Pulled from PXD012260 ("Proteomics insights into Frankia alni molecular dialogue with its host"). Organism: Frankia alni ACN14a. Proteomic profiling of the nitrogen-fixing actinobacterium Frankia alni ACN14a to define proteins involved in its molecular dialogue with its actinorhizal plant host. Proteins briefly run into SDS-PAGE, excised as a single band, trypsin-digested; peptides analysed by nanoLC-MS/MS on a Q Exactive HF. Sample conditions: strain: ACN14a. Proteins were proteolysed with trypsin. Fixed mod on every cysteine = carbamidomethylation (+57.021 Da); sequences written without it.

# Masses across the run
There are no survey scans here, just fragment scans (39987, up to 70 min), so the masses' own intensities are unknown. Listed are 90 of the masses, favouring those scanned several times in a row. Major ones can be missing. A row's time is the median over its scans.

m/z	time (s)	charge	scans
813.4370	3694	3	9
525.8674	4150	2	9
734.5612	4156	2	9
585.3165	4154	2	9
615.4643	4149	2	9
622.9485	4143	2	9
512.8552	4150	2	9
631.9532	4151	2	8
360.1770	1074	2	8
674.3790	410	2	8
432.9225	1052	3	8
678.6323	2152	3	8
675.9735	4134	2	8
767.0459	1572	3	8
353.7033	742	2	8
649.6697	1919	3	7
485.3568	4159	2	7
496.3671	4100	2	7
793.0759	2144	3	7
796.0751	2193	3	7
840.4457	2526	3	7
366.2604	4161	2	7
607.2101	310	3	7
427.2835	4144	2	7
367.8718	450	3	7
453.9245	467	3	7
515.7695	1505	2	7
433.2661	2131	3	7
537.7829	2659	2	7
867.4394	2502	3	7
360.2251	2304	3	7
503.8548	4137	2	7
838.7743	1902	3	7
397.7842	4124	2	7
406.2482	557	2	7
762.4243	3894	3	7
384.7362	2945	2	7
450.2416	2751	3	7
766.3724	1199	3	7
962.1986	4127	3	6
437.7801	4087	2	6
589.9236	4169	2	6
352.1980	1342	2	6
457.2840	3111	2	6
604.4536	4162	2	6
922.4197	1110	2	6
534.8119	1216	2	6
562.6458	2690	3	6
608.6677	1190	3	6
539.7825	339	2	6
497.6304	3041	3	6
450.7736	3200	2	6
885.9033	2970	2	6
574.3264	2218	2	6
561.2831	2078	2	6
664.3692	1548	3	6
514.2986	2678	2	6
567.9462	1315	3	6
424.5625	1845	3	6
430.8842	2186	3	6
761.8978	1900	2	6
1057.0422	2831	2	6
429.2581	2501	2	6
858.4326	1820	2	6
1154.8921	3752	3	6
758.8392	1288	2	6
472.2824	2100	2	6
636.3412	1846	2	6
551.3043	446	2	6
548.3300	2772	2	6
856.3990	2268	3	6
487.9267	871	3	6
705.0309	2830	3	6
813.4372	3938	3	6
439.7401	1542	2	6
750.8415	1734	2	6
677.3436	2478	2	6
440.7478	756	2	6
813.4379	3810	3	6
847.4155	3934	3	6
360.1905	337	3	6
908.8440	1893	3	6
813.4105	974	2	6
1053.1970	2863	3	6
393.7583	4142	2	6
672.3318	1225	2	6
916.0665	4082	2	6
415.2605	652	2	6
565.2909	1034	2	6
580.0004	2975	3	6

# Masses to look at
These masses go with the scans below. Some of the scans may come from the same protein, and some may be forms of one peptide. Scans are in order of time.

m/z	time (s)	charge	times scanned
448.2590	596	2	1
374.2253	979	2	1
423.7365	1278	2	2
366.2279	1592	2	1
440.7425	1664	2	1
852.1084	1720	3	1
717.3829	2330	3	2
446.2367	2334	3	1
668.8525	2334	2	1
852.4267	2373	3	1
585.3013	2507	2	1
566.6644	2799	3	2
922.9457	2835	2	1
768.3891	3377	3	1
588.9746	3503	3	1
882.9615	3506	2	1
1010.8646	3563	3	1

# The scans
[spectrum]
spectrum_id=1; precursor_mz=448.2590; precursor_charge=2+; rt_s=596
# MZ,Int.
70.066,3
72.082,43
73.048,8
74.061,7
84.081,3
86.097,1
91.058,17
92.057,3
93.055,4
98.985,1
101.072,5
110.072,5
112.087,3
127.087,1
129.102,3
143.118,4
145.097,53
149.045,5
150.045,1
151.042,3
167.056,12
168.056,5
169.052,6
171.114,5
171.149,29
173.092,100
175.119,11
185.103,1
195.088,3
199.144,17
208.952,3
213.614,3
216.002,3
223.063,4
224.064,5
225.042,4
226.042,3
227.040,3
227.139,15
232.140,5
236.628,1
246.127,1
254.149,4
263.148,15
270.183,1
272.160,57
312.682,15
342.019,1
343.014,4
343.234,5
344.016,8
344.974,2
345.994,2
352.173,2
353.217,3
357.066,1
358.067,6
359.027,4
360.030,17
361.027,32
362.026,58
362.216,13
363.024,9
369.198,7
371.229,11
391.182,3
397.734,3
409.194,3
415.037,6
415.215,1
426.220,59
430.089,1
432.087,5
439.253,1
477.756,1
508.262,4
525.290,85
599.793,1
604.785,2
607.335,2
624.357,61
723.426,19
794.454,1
Candidate: TAVVVGHGR
Confidence: 99%
Source protein: Bifunctional protein GlmU (glmU, Q0RCC2)
Fragment annotation: immonium V at 72.082, a1 at 74.061, immonium H at 110.072, immonium R-NH3 at 112.087, internal AV-CO at 143.118, a2 at 145.097, internal AV at 171.114, internal VV-CO at 171.149, b2 at 173.092, y1 at 175.119, internal GH at 195.088, internal VV at 199.144, y4^2+ at 213.614, y2 at 232.140, b3-H2O at 254.149, y5^2+ at 263.148, internal AVV at 270.183, b3 at 272.160, y6^2+ at 312.682, a4 at 343.234, y3-NH3 at 352.173, b4-H2O at 353.217, y7^2+ at 362.216, y3 at 369.198, b4 at 371.229, y8^2+ at 397.734, y4-NH3 at 409.194, y4 at 426.220, p-H2O^2+ at 439.253, y5-NH3 at 508.262, y5 at 525.290, y6-NH3 at 607.335, y6 at 624.357, y7 at 723.426

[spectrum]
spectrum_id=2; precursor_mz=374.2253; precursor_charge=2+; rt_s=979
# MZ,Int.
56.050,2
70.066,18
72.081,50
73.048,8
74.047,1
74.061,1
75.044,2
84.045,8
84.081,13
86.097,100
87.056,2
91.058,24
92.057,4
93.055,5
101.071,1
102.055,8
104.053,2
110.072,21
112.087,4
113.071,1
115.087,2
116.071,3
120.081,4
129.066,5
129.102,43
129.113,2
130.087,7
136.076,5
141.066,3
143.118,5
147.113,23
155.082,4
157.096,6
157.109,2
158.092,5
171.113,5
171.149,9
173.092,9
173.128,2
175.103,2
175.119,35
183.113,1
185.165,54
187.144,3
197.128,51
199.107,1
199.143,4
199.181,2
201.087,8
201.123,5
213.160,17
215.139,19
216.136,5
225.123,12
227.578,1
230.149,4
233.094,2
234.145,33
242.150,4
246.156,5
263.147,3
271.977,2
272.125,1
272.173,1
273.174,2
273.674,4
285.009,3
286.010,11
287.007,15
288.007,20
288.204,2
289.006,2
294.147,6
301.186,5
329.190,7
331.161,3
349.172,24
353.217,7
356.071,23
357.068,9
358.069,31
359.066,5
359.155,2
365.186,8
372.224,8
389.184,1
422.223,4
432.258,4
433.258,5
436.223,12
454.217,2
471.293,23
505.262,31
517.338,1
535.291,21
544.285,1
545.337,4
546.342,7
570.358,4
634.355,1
Candidate: IVVAAM[+15.9949]K
Confidence: 99%
Source protein: Bifunctional protein GlmU (glmU, Q0RCC2)
Fragment annotation: immonium V at 72.081, immonium K-NH3 at 84.081, immonium L/I at 86.097, immonium M at 104.053, y1-H2O at 129.102, y1-NH3 at 130.087, y1 at 147.113, a2 at 185.165, b2 at 213.160, y2-CH4SO at 230.149, internal VAA at 242.150, y2 at 294.147, y3-CH4SO at 301.186, y3 at 365.186, y4-CH4SO at 372.224, internal VAAM[+15.9949] at 389.184, y4 at 436.223, y5-CH4SO at 471.293, y5 at 535.291, y6-CH4SO at 570.358, y6 at 634.355

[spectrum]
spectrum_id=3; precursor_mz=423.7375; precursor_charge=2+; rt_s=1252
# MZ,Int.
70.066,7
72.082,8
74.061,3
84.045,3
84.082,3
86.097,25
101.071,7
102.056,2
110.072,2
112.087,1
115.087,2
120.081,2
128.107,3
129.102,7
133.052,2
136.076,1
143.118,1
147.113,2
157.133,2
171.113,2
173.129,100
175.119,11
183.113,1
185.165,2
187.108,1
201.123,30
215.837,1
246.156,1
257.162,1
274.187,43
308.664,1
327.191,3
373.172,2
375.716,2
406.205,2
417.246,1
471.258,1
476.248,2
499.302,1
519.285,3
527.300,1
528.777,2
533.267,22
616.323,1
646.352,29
Candidate: TVIGSDVR
Confidence: 99%
Source protein: Bifunctional protein GlmU (glmU, Q0RCC2)
Fragment annotation: immonium V at 72.082, a1 at 74.061, immonium L/I at 86.097, immonium R-NH3 at 112.087, internal IG-CO at 143.118, internal IG at 171.113, a2 at 173.129, y1 at 175.119, b2-H2O at 183.113, b2 at 201.123, y2-NH3 at 257.162, y2 at 274.187, internal IGSD at 373.172, y4 at 476.248, y5 at 533.267, y6 at 646.352

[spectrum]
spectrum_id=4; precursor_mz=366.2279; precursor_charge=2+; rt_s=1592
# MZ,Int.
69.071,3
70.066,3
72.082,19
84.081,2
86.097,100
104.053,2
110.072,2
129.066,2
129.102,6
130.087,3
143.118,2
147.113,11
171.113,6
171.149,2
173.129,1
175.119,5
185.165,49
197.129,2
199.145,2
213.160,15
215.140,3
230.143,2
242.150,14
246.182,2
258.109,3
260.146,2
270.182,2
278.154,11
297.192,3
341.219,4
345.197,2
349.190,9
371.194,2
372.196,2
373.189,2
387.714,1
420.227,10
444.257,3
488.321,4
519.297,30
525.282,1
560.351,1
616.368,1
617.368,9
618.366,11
Relative to scan 2, this peptide measures about 15.99 Da lighter. Recurring here: scan 2's b2 and y1. Shifted by that mass: that scan's y2 to 278.154, y3 to 349.190, y4 to 420.227, y5 to 519.297, y6 to 618.366.
Candidate: IVVAAMK
Confidence: 99%
Source protein: Bifunctional protein GlmU (glmU, Q0RCC2)
Fragment annotation: immonium V at 72.082, immonium K-NH3 at 84.081, immonium L/I at 86.097, immonium M at 104.053, y1-H2O at 129.102, y1-NH3 at 130.087, internal VA-CO at 143.118, y1 at 147.113, internal VA at 171.113, internal VV-CO at 171.149, a2 at 185.165, internal VV at 199.145, b2 at 213.160, internal VAA at 242.150, internal VVA at 270.182, y2 at 278.154, internal VVAA at 341.219, y3 at 349.190, internal VAAM at 373.189, y4 at 420.227, y5 at 519.297, y6 at 618.366

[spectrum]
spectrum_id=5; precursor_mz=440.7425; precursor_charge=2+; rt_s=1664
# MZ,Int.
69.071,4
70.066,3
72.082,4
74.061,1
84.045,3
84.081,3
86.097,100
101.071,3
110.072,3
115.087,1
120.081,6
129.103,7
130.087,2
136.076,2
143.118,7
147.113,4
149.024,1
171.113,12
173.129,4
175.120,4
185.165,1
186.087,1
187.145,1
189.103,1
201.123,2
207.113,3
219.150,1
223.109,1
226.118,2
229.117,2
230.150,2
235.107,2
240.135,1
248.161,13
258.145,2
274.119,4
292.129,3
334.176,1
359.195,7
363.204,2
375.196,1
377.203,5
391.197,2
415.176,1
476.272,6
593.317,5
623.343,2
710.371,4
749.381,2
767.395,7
Candidate: IGSFVETK
Confidence: 99%
Source protein: Bifunctional protein GlmU (glmU, Q0RCC2)
Fragment annotation: immonium V at 72.082, immonium T at 74.061, immonium E-H2O at 84.045, immonium K-NH3 at 84.081, immonium L/I at 86.097, immonium F at 120.081, y1-H2O at 129.103, y1-NH3 at 130.087, a2 at 143.118, y1 at 147.113, b2 at 171.113, internal VE-CO at 201.123, internal SF-CO at 207.113, internal VE at 229.117, a3 at 230.150, internal SF at 235.107, b3-H2O at 240.135, y2 at 248.161, b3 at 258.145, internal GSF-H2O at 274.119, internal GSF at 292.129, internal SFV at 334.176, y3-H2O at 359.195, y7-H2O^2+ at 375.196, y3 at 377.203, internal GSFV at 391.197, y4 at 476.272, y5 at 623.343, y6 at 710.371, y7-H2O at 749.381, y7 at 767.395

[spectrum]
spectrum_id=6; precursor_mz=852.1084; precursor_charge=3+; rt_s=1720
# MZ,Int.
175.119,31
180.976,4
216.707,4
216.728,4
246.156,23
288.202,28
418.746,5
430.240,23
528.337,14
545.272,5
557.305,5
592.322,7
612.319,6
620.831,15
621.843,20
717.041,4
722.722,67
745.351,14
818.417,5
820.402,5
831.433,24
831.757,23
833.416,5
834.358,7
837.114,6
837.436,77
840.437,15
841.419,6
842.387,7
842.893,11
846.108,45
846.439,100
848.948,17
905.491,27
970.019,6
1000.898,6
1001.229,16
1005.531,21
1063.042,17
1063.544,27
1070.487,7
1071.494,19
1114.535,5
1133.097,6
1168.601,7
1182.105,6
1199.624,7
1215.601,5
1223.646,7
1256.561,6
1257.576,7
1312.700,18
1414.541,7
Candidate: TTADRAEIGAGATVGPYSHLRPGTR
Confidence: 90%
Source protein: Bifunctional protein GlmU (glmU, Q0RCC2)
Fragment annotation: y1 at 175.119, y7^2+ at 418.746, y4 at 430.240, b5 at 545.272, y10^2+ at 592.322, y11-NH3^2+ at 612.319, y11^2+ at 620.831, b7 at 745.351, p-H2O^3+ at 846.108, p-NH3^3+ at 846.439, y17^2+ at 848.948, y18^2+ at 905.491, y19^2+ at 970.019, y20^2+ at 1005.531, b21^2+ at 1063.042, b21^2+ isotope at 1063.544, b12 at 1114.535, b24-NH3^2+ at 1182.105, b13 at 1215.601

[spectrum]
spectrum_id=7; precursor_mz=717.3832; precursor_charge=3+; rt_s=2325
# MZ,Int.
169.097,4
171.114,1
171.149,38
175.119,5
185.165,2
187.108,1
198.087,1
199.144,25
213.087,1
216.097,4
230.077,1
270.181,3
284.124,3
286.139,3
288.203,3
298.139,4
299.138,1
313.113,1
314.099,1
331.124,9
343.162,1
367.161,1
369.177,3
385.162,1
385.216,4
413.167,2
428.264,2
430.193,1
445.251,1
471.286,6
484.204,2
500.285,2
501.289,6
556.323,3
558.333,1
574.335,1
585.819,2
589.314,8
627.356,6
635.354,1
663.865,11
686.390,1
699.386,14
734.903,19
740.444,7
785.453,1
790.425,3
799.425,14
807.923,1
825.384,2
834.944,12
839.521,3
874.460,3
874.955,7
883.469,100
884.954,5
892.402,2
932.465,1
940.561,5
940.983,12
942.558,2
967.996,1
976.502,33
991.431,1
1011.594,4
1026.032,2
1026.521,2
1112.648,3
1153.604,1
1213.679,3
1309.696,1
Candidate: VVADPAEAAGVNDRVQLAAAGR
Confidence: 99%
Source protein: Bifunctional protein GlmU (glmU, Q0RCC2)
Fragment annotation: internal PA at 169.097, internal VA at 171.114, a2 at 171.149, y1 at 175.119, b2 at 199.144, internal DP at 213.087, internal ND at 230.077, b3 at 270.181, internal ADP at 284.124, internal VAD at 286.139, internal PAE at 298.139, internal AEAA at 343.162, internal PAEA at 369.177, internal DPAE at 413.167, y5 at 445.251, y9^2+ at 471.286, y6 at 558.333, y11^2+ at 585.819, y12^2+ at 635.354, y13^2+ at 663.865, y7 at 686.390, y14^2+ at 699.386, y15^2+ at 734.903, y16-H2O^2+ at 790.425, y16^2+ at 799.425, y17^2+ at 834.944, y18-H2O^2+ at 874.460, y18-NH3^2+ at 874.955, y18^2+ at 883.469, y19-NH3^2+ at 932.465, y19^2+ at 940.983, y20-NH3^2+ at 967.996, y20^2+ at 976.502, y21^2+ at 1026.032, y11-NH3 at 1153.604, y13-NH3 at 1309.696

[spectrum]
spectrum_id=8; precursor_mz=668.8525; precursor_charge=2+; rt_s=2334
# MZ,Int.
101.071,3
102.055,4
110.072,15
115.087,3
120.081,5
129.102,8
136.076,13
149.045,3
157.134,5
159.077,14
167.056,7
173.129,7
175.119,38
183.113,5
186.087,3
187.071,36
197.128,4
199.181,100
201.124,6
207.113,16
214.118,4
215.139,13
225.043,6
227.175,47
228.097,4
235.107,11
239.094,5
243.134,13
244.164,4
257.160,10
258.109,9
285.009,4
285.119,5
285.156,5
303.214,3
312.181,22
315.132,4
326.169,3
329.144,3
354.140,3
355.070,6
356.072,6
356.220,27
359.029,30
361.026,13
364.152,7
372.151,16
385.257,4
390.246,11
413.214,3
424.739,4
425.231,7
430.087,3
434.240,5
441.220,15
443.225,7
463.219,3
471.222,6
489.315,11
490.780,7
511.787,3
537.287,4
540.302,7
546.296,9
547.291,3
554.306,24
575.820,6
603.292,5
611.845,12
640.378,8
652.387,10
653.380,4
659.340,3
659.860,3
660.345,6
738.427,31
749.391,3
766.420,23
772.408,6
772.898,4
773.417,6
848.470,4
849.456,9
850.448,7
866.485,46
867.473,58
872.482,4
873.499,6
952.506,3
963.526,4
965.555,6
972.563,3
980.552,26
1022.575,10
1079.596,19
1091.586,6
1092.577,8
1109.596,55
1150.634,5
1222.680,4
Candidate: DAAGGVQAIIEHR
Confidence: 99%
Source protein: Bifunctional protein GlmU (glmU, Q0RCC2)
Fragment annotation: immonium Q at 101.071, immonium E at 102.055, immonium H at 110.072, a2 at 159.077, y1 at 175.119, internal AGG at 186.087, b2 at 187.071, internal GGV at 214.118, b3 at 258.109, internal GVQ at 285.156, y2 at 312.181, b4 at 315.132, b5-H2O at 354.140, internal IIE at 356.220, b5 at 372.151, y7-H2O^2+ at 424.739, y7-NH3^2+ at 425.231, y3 at 441.220, a6 at 443.225, b6 at 471.222, y9^2+ at 511.787, y10^2+ at 540.302, y4 at 554.306, y11^2+ at 575.820, p-NH3^2+ at 660.345, y6 at 738.427, y7-H2O at 848.470, y7-NH3 at 849.456, y7 at 866.485, y8 at 965.555, y9 at 1022.575, y10 at 1079.596, y11 at 1150.634

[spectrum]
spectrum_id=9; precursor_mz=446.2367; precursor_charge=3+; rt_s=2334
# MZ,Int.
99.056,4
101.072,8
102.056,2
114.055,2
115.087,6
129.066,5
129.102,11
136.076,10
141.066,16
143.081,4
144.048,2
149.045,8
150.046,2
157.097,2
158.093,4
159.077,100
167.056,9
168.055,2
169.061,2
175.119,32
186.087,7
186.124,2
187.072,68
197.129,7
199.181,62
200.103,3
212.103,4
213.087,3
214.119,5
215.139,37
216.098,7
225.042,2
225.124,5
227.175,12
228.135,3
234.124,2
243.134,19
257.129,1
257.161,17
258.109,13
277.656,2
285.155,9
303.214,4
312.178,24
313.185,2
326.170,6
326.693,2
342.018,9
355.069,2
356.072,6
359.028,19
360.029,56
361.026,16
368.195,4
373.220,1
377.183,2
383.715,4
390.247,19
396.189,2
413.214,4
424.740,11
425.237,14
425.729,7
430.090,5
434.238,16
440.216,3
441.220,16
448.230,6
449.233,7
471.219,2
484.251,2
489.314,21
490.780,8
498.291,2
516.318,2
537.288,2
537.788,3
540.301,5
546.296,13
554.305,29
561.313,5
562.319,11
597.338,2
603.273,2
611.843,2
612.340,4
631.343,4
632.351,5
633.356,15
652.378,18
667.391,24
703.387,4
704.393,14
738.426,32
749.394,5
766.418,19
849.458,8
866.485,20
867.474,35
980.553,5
Same neutral mass as scan 8, in a different charge state and at about the same time. Recurring here: that scan's b6, y1, y2, y3, y4, y6, y7 and y10^2+.
Candidate: DAAGGVQAIIEHR
Confidence: 99%
Source protein: Bifunctional protein GlmU (glmU, Q0RCC2)
Fragment annotation: immonium Q at 101.072, immonium E at 102.056, y1-NH3 at 158.093, a2 at 159.077, b2-H2O at 169.061, y1 at 175.119, internal AGG at 186.087, b2 at 187.072, internal AAG at 200.103, internal GGV at 214.119, b3 at 258.109, y4^2+ at 277.656, internal GVQ at 285.155, y2 at 312.178, internal QAI at 313.185, y7-H2O^2+ at 424.740, y7-NH3^2+ at 425.237, y3 at 441.220, b6 at 471.219, y10^2+ at 540.301, y4 at 554.305, y5 at 667.391, y6 at 738.426, y7-NH3 at 849.458, y7 at 866.485
Probable second peptide in the scan: LIELTNYVSKR/3 at m/z 445.93, with b2 at 227.175, y2 at 303.214, y3 at 390.247, y4 at 489.314, y5 at 652.378, y6 at 766.418, y7 at 867.474, y8 at 980.553

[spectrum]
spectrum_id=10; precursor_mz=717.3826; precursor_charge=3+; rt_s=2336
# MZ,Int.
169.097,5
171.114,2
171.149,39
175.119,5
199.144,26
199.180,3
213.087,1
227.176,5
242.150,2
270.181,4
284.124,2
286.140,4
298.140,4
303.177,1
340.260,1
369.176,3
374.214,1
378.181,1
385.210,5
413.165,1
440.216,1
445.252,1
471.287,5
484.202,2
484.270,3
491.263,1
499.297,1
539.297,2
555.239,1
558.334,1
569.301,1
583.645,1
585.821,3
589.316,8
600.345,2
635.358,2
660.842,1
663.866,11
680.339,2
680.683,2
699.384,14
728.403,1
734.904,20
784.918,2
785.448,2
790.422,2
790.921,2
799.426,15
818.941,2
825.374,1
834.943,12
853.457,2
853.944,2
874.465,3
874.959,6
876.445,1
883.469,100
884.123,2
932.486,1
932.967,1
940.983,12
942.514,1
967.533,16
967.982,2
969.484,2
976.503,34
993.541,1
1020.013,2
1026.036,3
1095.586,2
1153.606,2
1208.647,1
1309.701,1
The same precursor as scan 7 and at about the same time. Recurring here: scan 7's y14^2+, y15^2+, y16^2+, y17^2+, y18^2+, y19^2+, y20^2+ and y21^2+.
Candidate: VVADPAEAAGVNDRVQLAAAGR
Confidence: 99%
Source protein: Bifunctional protein GlmU (glmU, Q0RCC2)
Fragment annotation: internal PA at 169.097, internal VA at 171.114, a2 at 171.149, y1 at 175.119, b2 at 199.144, internal DP at 213.087, internal QL at 242.150, b3 at 270.181, internal ADP at 284.124, internal VAD at 286.140, internal PAE at 298.140, y3 at 303.177, internal PAEA at 369.176, y4 at 374.214, b4 at 385.210, internal DPAE at 413.165, internal PAEAA at 440.216, y5 at 445.252, y9^2+ at 471.287, y6 at 558.334, y11^2+ at 585.821, y12^2+ at 635.358, y13^2+ at 663.866, y14^2+ at 699.384, y15^2+ at 734.904, y16-H2O^2+ at 790.422, y16-H2O^2+ isotope at 790.921, y16^2+ at 799.426, y17^2+ at 834.943, y18-H2O^2+ at 874.465, y18-NH3^2+ at 874.959, y18^2+ at 883.469, y19^2+ at 940.983, y20-NH3^2+ at 967.982, y20^2+ at 976.503, y21^2+ at 1026.036, y11-NH3 at 1153.606, y13-NH3 at 1309.701
Probable second peptide in the scan: ILLQPAAQGTPAVR/2 at m/z 717.93, with b2 at 227.176, b3 at 340.260, y6 at 600.345, y7 at 728.403, y10 at 967.533, y11 at 1095.586

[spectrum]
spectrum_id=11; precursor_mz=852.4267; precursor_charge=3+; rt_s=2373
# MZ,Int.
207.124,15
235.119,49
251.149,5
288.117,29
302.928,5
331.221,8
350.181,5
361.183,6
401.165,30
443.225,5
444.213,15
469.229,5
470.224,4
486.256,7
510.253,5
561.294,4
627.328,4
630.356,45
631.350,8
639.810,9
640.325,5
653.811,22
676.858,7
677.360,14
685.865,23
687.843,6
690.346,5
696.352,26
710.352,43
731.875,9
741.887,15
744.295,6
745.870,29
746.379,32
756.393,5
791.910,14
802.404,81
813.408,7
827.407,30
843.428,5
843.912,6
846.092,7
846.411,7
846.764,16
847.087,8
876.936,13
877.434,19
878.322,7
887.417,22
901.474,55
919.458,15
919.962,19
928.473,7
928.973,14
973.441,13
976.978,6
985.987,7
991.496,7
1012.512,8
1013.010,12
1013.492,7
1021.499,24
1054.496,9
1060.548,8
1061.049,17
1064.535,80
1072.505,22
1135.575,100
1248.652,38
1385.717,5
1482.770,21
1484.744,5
Candidate: SAEFGDHTKVPHLAYVGDAVVGER selected as M+1
Confidence: 99%
Source protein: Bifunctional protein GlmU (glmU, Q0RCC2)
Fragment annotation: internal PH-CO at 207.124, internal PH at 235.119, internal HL at 251.149, b3 at 288.117, y3 at 361.183, y4-NH3 at 443.225, y6 at 630.356, b12^2+ at 653.811, b13^2+ at 710.352, y14^2+ at 741.887, b7 at 744.295, b14^2+ at 745.870, y21^3+ at 756.393, y8 at 802.404, b15^2+ at 827.407, p-H2O^3+ at 846.092, p-NH3^3+ at 846.411, b16^2+ at 876.936, b16^2+ isotope at 877.434, y9 at 901.474, b9 at 973.441, b10-H2O at 1054.496, y20^2+ at 1060.548, y20^2+ isotope at 1061.049, y10 at 1064.535, b10 at 1072.505, y11 at 1135.575, y12 at 1248.652, y13 at 1385.717, y14 at 1482.770

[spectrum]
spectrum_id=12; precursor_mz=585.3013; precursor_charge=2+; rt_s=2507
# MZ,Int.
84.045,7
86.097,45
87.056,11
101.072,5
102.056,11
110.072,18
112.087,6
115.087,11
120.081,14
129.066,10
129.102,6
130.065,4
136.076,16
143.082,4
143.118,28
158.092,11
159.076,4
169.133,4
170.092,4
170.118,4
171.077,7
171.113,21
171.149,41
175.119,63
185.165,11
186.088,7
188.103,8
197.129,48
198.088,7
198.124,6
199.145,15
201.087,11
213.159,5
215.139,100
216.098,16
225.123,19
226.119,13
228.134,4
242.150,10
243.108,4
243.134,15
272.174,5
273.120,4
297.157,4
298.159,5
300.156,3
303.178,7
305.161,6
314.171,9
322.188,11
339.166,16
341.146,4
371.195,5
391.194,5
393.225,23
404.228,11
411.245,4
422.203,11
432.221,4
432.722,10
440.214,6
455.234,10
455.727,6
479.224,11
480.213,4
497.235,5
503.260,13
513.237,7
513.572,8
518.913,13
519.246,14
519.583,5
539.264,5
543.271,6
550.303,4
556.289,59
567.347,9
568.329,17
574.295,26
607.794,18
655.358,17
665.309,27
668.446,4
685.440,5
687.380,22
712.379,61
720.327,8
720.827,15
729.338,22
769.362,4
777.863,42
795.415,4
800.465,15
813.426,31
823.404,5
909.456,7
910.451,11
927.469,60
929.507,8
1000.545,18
Candidate: EINTGVYAFR
Confidence: 99%
Source protein: Bifunctional protein GlmU (glmU, Q0RCC2)
Fragment annotation: immonium E-H2O at 84.045, immonium L/I at 86.097, immonium N at 87.056, a1 at 102.056, immonium R-NH3 at 112.087, immonium F at 120.081, immonium Y at 136.076, y1-NH3 at 158.092, internal TG at 159.076, y1 at 175.119, internal NT-CO at 188.103, internal NT-H2O at 198.088, a2 at 215.139, internal NT at 216.098, b2-H2O at 225.123, internal IN at 228.134, b2 at 243.134, internal NTG at 273.120, y2-NH3 at 305.161, y2 at 322.188, b3-H2O at 339.166, y3 at 393.225, b4-H2O at 440.214, y8-H2O^2+ at 455.234, y8-NH3^2+ at 455.727, b5-H2O at 497.235, y4-NH3 at 539.264, y4 at 556.289, y5 at 655.358, y6 at 712.379, y7-H2O at 795.415, y7 at 813.426, y8-H2O at 909.456, y8-NH3 at 910.451, y8 at 927.469

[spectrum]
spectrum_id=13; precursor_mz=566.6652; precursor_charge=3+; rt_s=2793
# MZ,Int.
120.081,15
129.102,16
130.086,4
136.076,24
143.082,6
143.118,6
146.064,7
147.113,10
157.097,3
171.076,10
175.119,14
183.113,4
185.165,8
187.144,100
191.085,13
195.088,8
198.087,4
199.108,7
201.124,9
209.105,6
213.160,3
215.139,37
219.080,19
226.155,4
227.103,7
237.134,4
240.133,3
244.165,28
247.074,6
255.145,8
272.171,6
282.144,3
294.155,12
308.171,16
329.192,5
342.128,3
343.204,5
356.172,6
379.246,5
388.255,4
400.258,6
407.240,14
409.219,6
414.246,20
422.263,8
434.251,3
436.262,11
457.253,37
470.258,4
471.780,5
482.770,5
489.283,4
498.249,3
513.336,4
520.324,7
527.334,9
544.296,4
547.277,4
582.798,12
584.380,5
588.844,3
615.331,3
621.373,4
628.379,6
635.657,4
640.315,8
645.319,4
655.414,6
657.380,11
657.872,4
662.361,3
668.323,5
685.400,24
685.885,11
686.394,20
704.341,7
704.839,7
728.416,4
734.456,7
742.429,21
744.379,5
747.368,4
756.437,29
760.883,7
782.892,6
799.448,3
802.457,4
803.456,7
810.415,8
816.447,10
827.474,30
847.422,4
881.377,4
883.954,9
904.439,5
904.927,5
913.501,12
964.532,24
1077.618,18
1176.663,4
Candidate: TLLGHVLHAAGTLAAPR
Confidence: 99%
Source protein: Bifunctional protein GlmU (glmU, Q0RCC2)
Fragment annotation: internal AA at 143.082, y1 at 175.119, internal VL-CO at 185.165, a2 at 187.144, internal GH at 195.088, internal HA at 209.105, internal VL at 213.160, b2 at 215.139, internal HV at 237.134, internal AAP at 240.133, y2-NH3 at 255.145, y2 at 272.171, internal GHV at 294.155, internal LGH at 308.171, internal LGHV at 407.240, y4 at 414.246, b8^2+ at 436.262, b9^2+ at 471.780, y10^2+ at 482.770, y5 at 527.334, y12^2+ at 588.844, b6 at 621.373, y6 at 628.379, y13^2+ at 657.380, y7 at 685.400, y14^2+ at 685.885, b7 at 734.456, y15^2+ at 742.429, y8 at 756.437, y9 at 827.474, y10 at 964.532, y11 at 1077.618

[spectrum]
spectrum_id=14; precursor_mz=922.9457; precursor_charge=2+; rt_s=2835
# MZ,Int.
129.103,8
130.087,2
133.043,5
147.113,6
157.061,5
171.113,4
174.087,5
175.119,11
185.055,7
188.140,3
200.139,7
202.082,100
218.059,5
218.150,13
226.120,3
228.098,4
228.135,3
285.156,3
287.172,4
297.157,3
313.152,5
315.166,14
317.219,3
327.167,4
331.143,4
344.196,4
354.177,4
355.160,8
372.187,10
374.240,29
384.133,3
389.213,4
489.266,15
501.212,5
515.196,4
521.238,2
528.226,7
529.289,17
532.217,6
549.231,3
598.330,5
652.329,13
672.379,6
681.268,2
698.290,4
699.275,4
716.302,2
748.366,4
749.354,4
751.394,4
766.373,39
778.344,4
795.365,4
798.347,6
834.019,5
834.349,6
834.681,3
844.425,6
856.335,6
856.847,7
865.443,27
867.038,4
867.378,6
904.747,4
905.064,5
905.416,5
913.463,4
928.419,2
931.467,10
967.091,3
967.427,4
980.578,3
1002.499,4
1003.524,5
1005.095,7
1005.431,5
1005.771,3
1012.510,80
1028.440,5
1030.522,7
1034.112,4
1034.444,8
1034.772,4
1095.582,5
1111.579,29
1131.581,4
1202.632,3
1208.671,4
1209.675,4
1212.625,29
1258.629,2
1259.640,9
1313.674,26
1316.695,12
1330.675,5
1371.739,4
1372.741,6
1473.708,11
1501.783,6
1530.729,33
Candidate: SNIGCTTVFVNYDGVAK
Confidence: 99%
Source protein: Bifunctional protein GlmU (glmU, Q0RCC2)
Fragment annotation: y1-H2O at 129.103, y1-NH3 at 130.087, immonium C(cam) at 133.043, y1 at 147.113, internal IG at 171.113, a2 at 174.087, b2-NH3 at 185.055, y2-H2O at 200.139, b2 at 202.082, internal GC at 218.059, y2 at 218.150, internal NI at 228.135, internal NIG at 285.156, a3 at 287.172, b3-H2O at 297.157, b3 at 315.166, y3 at 317.219, internal IGC at 331.143, b4-H2O at 354.177, b4-NH3 at 355.160, b4 at 372.187, y4 at 374.240, y5 at 489.266, b5-NH3 at 515.196, b5 at 532.217, y6 at 652.329, b7-H2O at 716.302, y7-H2O at 748.366, y7-NH3 at 749.354, y7 at 766.373, y8 at 865.443, y9 at 1012.510, y10 at 1111.579, y11 at 1212.625, y12 at 1313.674, y13 at 1473.708, y14 at 1530.729

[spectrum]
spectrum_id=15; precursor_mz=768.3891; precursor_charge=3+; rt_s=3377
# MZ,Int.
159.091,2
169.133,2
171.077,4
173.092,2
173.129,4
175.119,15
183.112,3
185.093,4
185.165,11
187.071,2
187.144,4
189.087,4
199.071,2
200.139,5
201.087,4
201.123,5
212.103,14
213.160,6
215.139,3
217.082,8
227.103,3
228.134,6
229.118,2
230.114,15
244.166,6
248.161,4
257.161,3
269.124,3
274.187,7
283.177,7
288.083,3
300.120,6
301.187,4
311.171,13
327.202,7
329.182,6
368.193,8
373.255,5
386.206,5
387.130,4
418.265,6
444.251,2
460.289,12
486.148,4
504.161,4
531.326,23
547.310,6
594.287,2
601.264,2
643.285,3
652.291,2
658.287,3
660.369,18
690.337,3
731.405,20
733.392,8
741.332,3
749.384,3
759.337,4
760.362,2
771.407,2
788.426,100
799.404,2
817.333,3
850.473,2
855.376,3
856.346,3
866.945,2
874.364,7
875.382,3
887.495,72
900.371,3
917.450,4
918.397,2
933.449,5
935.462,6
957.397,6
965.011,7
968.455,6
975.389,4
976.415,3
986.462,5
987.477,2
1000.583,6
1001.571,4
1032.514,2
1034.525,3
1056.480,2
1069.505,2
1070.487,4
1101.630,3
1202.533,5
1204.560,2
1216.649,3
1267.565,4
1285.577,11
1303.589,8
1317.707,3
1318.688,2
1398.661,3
Candidate: GATVGPECTLTDTIVGAEASVVR
Confidence: 99%
Source protein: Bifunctional protein GlmU (glmU, Q0RCC2)
Fragment annotation: internal AT at 173.092, internal TV-CO at 173.129, y1 at 175.119, internal TV-H2O at 183.112, internal IV-CO at 185.165, internal TL-CO at 187.144, internal TD-CO at 189.087, internal TD-H2O at 199.071, internal AE at 201.087, internal TV at 201.123, b3-H2O at 212.103, internal IV at 213.160, internal TL at 215.139, internal TD at 217.082, internal PE at 227.103, internal VGA at 228.134, b3 at 230.114, y2-NH3 at 257.161, y2 at 274.187, a4 at 301.187, b4-H2O at 311.171, b4 at 329.182, b5-H2O at 368.193, y3 at 373.255, b5 at 386.206, y9^2+ at 444.251, y4 at 460.289, y5 at 531.326, b7-H2O at 594.287, internal PECTL at 601.264, y6 at 660.369, y7 at 731.405, y22^3+ at 749.384, y8-NH3 at 771.407, y8 at 788.426, b9-H2O at 855.376, y9 at 887.495, b10-H2O at 968.455, b10 at 986.462, y10 at 1000.583, b11-H2O at 1069.505, y11 at 1101.630, b12 at 1202.533, y12 at 1216.649, b13-H2O at 1285.577, b13 at 1303.589, y13 at 1317.707, b14-H2O at 1398.661

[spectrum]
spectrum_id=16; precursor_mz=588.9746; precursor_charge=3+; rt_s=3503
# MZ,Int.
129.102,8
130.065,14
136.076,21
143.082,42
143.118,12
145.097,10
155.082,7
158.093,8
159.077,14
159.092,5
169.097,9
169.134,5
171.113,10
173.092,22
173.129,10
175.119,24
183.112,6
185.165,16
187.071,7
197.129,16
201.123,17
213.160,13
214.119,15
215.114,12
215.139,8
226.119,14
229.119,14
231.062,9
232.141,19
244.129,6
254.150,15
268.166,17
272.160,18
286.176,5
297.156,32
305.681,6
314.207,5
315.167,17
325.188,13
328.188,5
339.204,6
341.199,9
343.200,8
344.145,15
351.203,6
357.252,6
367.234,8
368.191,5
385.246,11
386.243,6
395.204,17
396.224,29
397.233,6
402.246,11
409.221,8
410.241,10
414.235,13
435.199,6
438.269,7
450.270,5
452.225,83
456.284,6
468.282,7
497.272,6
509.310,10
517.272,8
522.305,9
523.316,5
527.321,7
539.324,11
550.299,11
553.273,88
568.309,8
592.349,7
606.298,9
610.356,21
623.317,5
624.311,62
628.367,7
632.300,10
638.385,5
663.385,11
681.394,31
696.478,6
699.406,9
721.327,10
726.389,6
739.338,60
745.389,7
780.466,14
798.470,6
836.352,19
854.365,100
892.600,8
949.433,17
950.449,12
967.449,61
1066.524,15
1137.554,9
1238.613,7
Candidate: AAATVLTAVLDDATGYGR
Confidence: 99%
Source protein: Bifunctional protein GlmU (glmU, Q0RCC2)
Fragment annotation: immonium Y at 136.076, b2 at 143.082, internal AV-CO at 143.118, internal AT-CO at 145.097, internal AT-H2O at 155.082, y1-NH3 at 158.093, internal TG at 159.077, internal AV at 171.113, internal AT at 173.092, internal TV-CO at 173.129, y1 at 175.119, internal TV-H2O at 183.112, internal VL-CO at 185.165, internal DA at 187.071, internal LT-H2O at 197.129, internal TV at 201.123, internal VL at 213.160, b3 at 214.119, y2-NH3 at 215.114, internal LT at 215.139, internal AAT-H2O at 226.119, internal LD at 229.119, internal DD at 231.062, y2 at 232.141, internal AAT at 244.129, internal ATV-H2O at 254.150, internal LTA-H2O at 268.166, internal ATV at 272.160, internal LTA at 286.176, b4-H2O at 297.156, internal TVL at 314.207, b4 at 315.167, internal VLD at 328.188, internal AATV at 343.200, internal LDD at 344.145, internal ATVL at 385.246, a5 at 386.243, y3 at 395.204, b5-H2O at 396.224, b5 at 414.235, y4-NH3 at 435.199, y4 at 452.225, b6-H2O at 509.310, b6 at 527.321, y5 at 553.273, y6-H2O at 606.298, b7-H2O at 610.356, y6 at 624.311, b7 at 628.367, b8-H2O at 681.394, b8 at 699.406, y7-H2O at 721.327, y7 at 739.338, b9-H2O at 780.466, b9 at 798.470, y8-H2O at 836.352, y8 at 854.365, y9-H2O at 949.433, y9 at 967.449, y10 at 1066.524, y11 at 1137.554, y12 at 1238.613

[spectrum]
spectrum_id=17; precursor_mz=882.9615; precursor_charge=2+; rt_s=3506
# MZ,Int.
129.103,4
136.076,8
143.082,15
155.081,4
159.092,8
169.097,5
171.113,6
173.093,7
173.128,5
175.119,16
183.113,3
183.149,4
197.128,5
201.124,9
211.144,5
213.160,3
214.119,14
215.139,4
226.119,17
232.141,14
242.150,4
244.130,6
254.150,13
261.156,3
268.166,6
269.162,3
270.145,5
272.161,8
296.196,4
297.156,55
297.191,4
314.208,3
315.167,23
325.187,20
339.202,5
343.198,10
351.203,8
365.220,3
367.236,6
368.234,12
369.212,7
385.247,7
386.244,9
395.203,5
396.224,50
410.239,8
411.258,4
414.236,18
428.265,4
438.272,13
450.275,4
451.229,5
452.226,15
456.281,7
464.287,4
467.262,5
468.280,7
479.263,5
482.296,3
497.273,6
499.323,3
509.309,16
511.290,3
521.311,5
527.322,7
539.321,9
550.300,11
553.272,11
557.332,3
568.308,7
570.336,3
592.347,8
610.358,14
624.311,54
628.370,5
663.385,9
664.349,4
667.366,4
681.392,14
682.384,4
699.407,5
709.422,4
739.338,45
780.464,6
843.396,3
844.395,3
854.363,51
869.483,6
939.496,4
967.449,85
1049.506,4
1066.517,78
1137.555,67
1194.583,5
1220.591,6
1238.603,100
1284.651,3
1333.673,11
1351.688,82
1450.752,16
Same neutral mass as scan 16, at another charge and at about the same time. The peaks in common include scan 16's y5, y6, y7, y8, y9, y10, y11 and y12.
Candidate: AAATVLTAVLDDATGYGR
Confidence: 99%
Source protein: Bifunctional protein GlmU (glmU, Q0RCC2)
Fragment annotation: immonium Y at 136.076, b2 at 143.082, internal AT-H2O at 155.081, internal AV at 171.113, internal AT at 173.093, internal TV-CO at 173.128, y1 at 175.119, internal TV-H2O at 183.113, internal LT-H2O at 197.128, internal TV at 201.124, internal VL at 213.160, b3 at 214.119, internal LT at 215.139, internal AAT-H2O at 226.119, y2 at 232.141, internal AAT at 244.130, internal ATV-H2O at 254.150, internal ATV at 272.161, internal TVL-H2O at 296.196, b4-H2O at 297.156, internal TVL at 314.208, b4 at 315.167, internal AATV at 343.198, internal ATVL at 385.247, y3 at 395.203, b5-H2O at 396.224, b5 at 414.236, y4 at 452.226, a6 at 499.323, b6-H2O at 509.309, b6 at 527.322, y5 at 553.272, b7-H2O at 610.358, y6 at 624.311, b7 at 628.370, b8-H2O at 681.392, b8 at 699.407, y7 at 739.338, b9-H2O at 780.464, y8 at 854.363, y9 at 967.449, y10 at 1066.517, y11 at 1137.555, y12-H2O at 1220.591, y12 at 1238.603, y13-H2O at 1333.673, y13 at 1351.688, y14 at 1450.752

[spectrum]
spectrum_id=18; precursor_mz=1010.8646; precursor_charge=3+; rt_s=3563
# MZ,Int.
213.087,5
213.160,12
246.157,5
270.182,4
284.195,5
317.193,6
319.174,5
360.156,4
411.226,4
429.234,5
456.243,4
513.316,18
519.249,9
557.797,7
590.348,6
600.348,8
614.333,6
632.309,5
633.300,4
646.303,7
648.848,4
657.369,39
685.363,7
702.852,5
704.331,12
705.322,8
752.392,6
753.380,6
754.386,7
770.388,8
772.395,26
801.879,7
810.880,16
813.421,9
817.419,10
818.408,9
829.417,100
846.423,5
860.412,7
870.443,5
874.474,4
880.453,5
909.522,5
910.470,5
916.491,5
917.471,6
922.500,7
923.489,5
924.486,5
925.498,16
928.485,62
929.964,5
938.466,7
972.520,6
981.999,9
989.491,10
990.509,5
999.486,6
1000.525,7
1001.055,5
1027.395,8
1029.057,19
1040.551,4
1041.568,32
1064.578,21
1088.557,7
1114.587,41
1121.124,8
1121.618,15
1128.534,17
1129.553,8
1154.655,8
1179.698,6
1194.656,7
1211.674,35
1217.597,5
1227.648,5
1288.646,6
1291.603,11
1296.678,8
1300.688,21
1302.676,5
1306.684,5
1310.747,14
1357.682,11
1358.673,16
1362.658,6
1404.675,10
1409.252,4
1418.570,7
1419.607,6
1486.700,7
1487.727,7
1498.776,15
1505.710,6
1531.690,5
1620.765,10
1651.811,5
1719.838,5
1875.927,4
Candidate: LTRENAQGEEYLTDVVGLLVGDGSPVAAR selected as M+1
Confidence: 90%
Source protein: Bifunctional protein GlmU (glmU, Q0RCC2)
Fragment annotation: internal LV at 213.160, y2 at 246.157, internal VGL at 270.182, internal GLL at 284.195, y3 at 317.193, internal LTDV at 429.234, y5 at 513.316, y6 at 600.348, b5 at 614.333, b11^2+ at 646.303, y7 at 657.369, b6 at 685.363, b12^2+ at 702.852, y8-H2O at 754.386, y8 at 772.395, b14-H2O^2+ at 801.879, b14^2+ at 810.880, b7 at 813.421, y9 at 829.417, b15^2+ at 860.412, b8 at 870.443, y10-H2O at 910.470, y10 at 928.485, b17^2+ at 938.466, b9 at 999.486, y11 at 1041.568, b10 at 1128.534, y12 at 1154.655, y13-NH3 at 1194.656, y13 at 1211.674, b11 at 1291.603, y14 at 1310.747, b12 at 1404.675, b13-H2O at 1487.727, b13 at 1505.710, b14 at 1620.765, b15 at 1719.838, b17 at 1875.927

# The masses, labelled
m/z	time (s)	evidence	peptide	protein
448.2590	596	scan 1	TAVVVGHGR	glmU
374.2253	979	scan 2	IVVAAM[+15.9949]K	glmU
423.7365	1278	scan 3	TVIGSDVR	glmU
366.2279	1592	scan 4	IVVAAMK	glmU
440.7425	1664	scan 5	IGSFVETK	glmU
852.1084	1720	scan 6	TTADRAEIGAGATVGPYSHLRPGTR	glmU
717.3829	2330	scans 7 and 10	VVADPAEAAGVNDRVQLAAAGR	glmU
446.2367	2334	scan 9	DAAGGVQAIIEHR	glmU
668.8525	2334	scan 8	DAAGGVQAIIEHR	glmU
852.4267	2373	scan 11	SAEFGDHTKVPHLAYVGDAVVGER selected as M+1	glmU
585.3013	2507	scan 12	EINTGVYAFR	glmU
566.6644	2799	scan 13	TLLGHVLHAAGTLAAPR	glmU
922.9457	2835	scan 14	SNIGCTTVFVNYDGVAK	glmU
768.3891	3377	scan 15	GATVGPECTLTDTIVGAEASVVR	glmU
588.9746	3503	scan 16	AAATVLTAVLDDATGYGR	glmU
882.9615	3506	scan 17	AAATVLTAVLDDATGYGR	glmU
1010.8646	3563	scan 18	LTRENAQGEEYLTDVVGLLVGDGSPVAAR selected as M+1	glmU

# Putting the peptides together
- Scans 1, 2, 3, 4, 5, 6, 7, 8, 9, 10, 11, 12, 13, 14, 15, 16, 17 and 18: 14 peptides of Bifunctional protein GlmU (glmU, Q0RCC2). These scans cover residues 9-34, 106-123, 127-139, 150-159, 170-220, 226-232, 272-319, 326-374 and 377-384 of its 545 residues.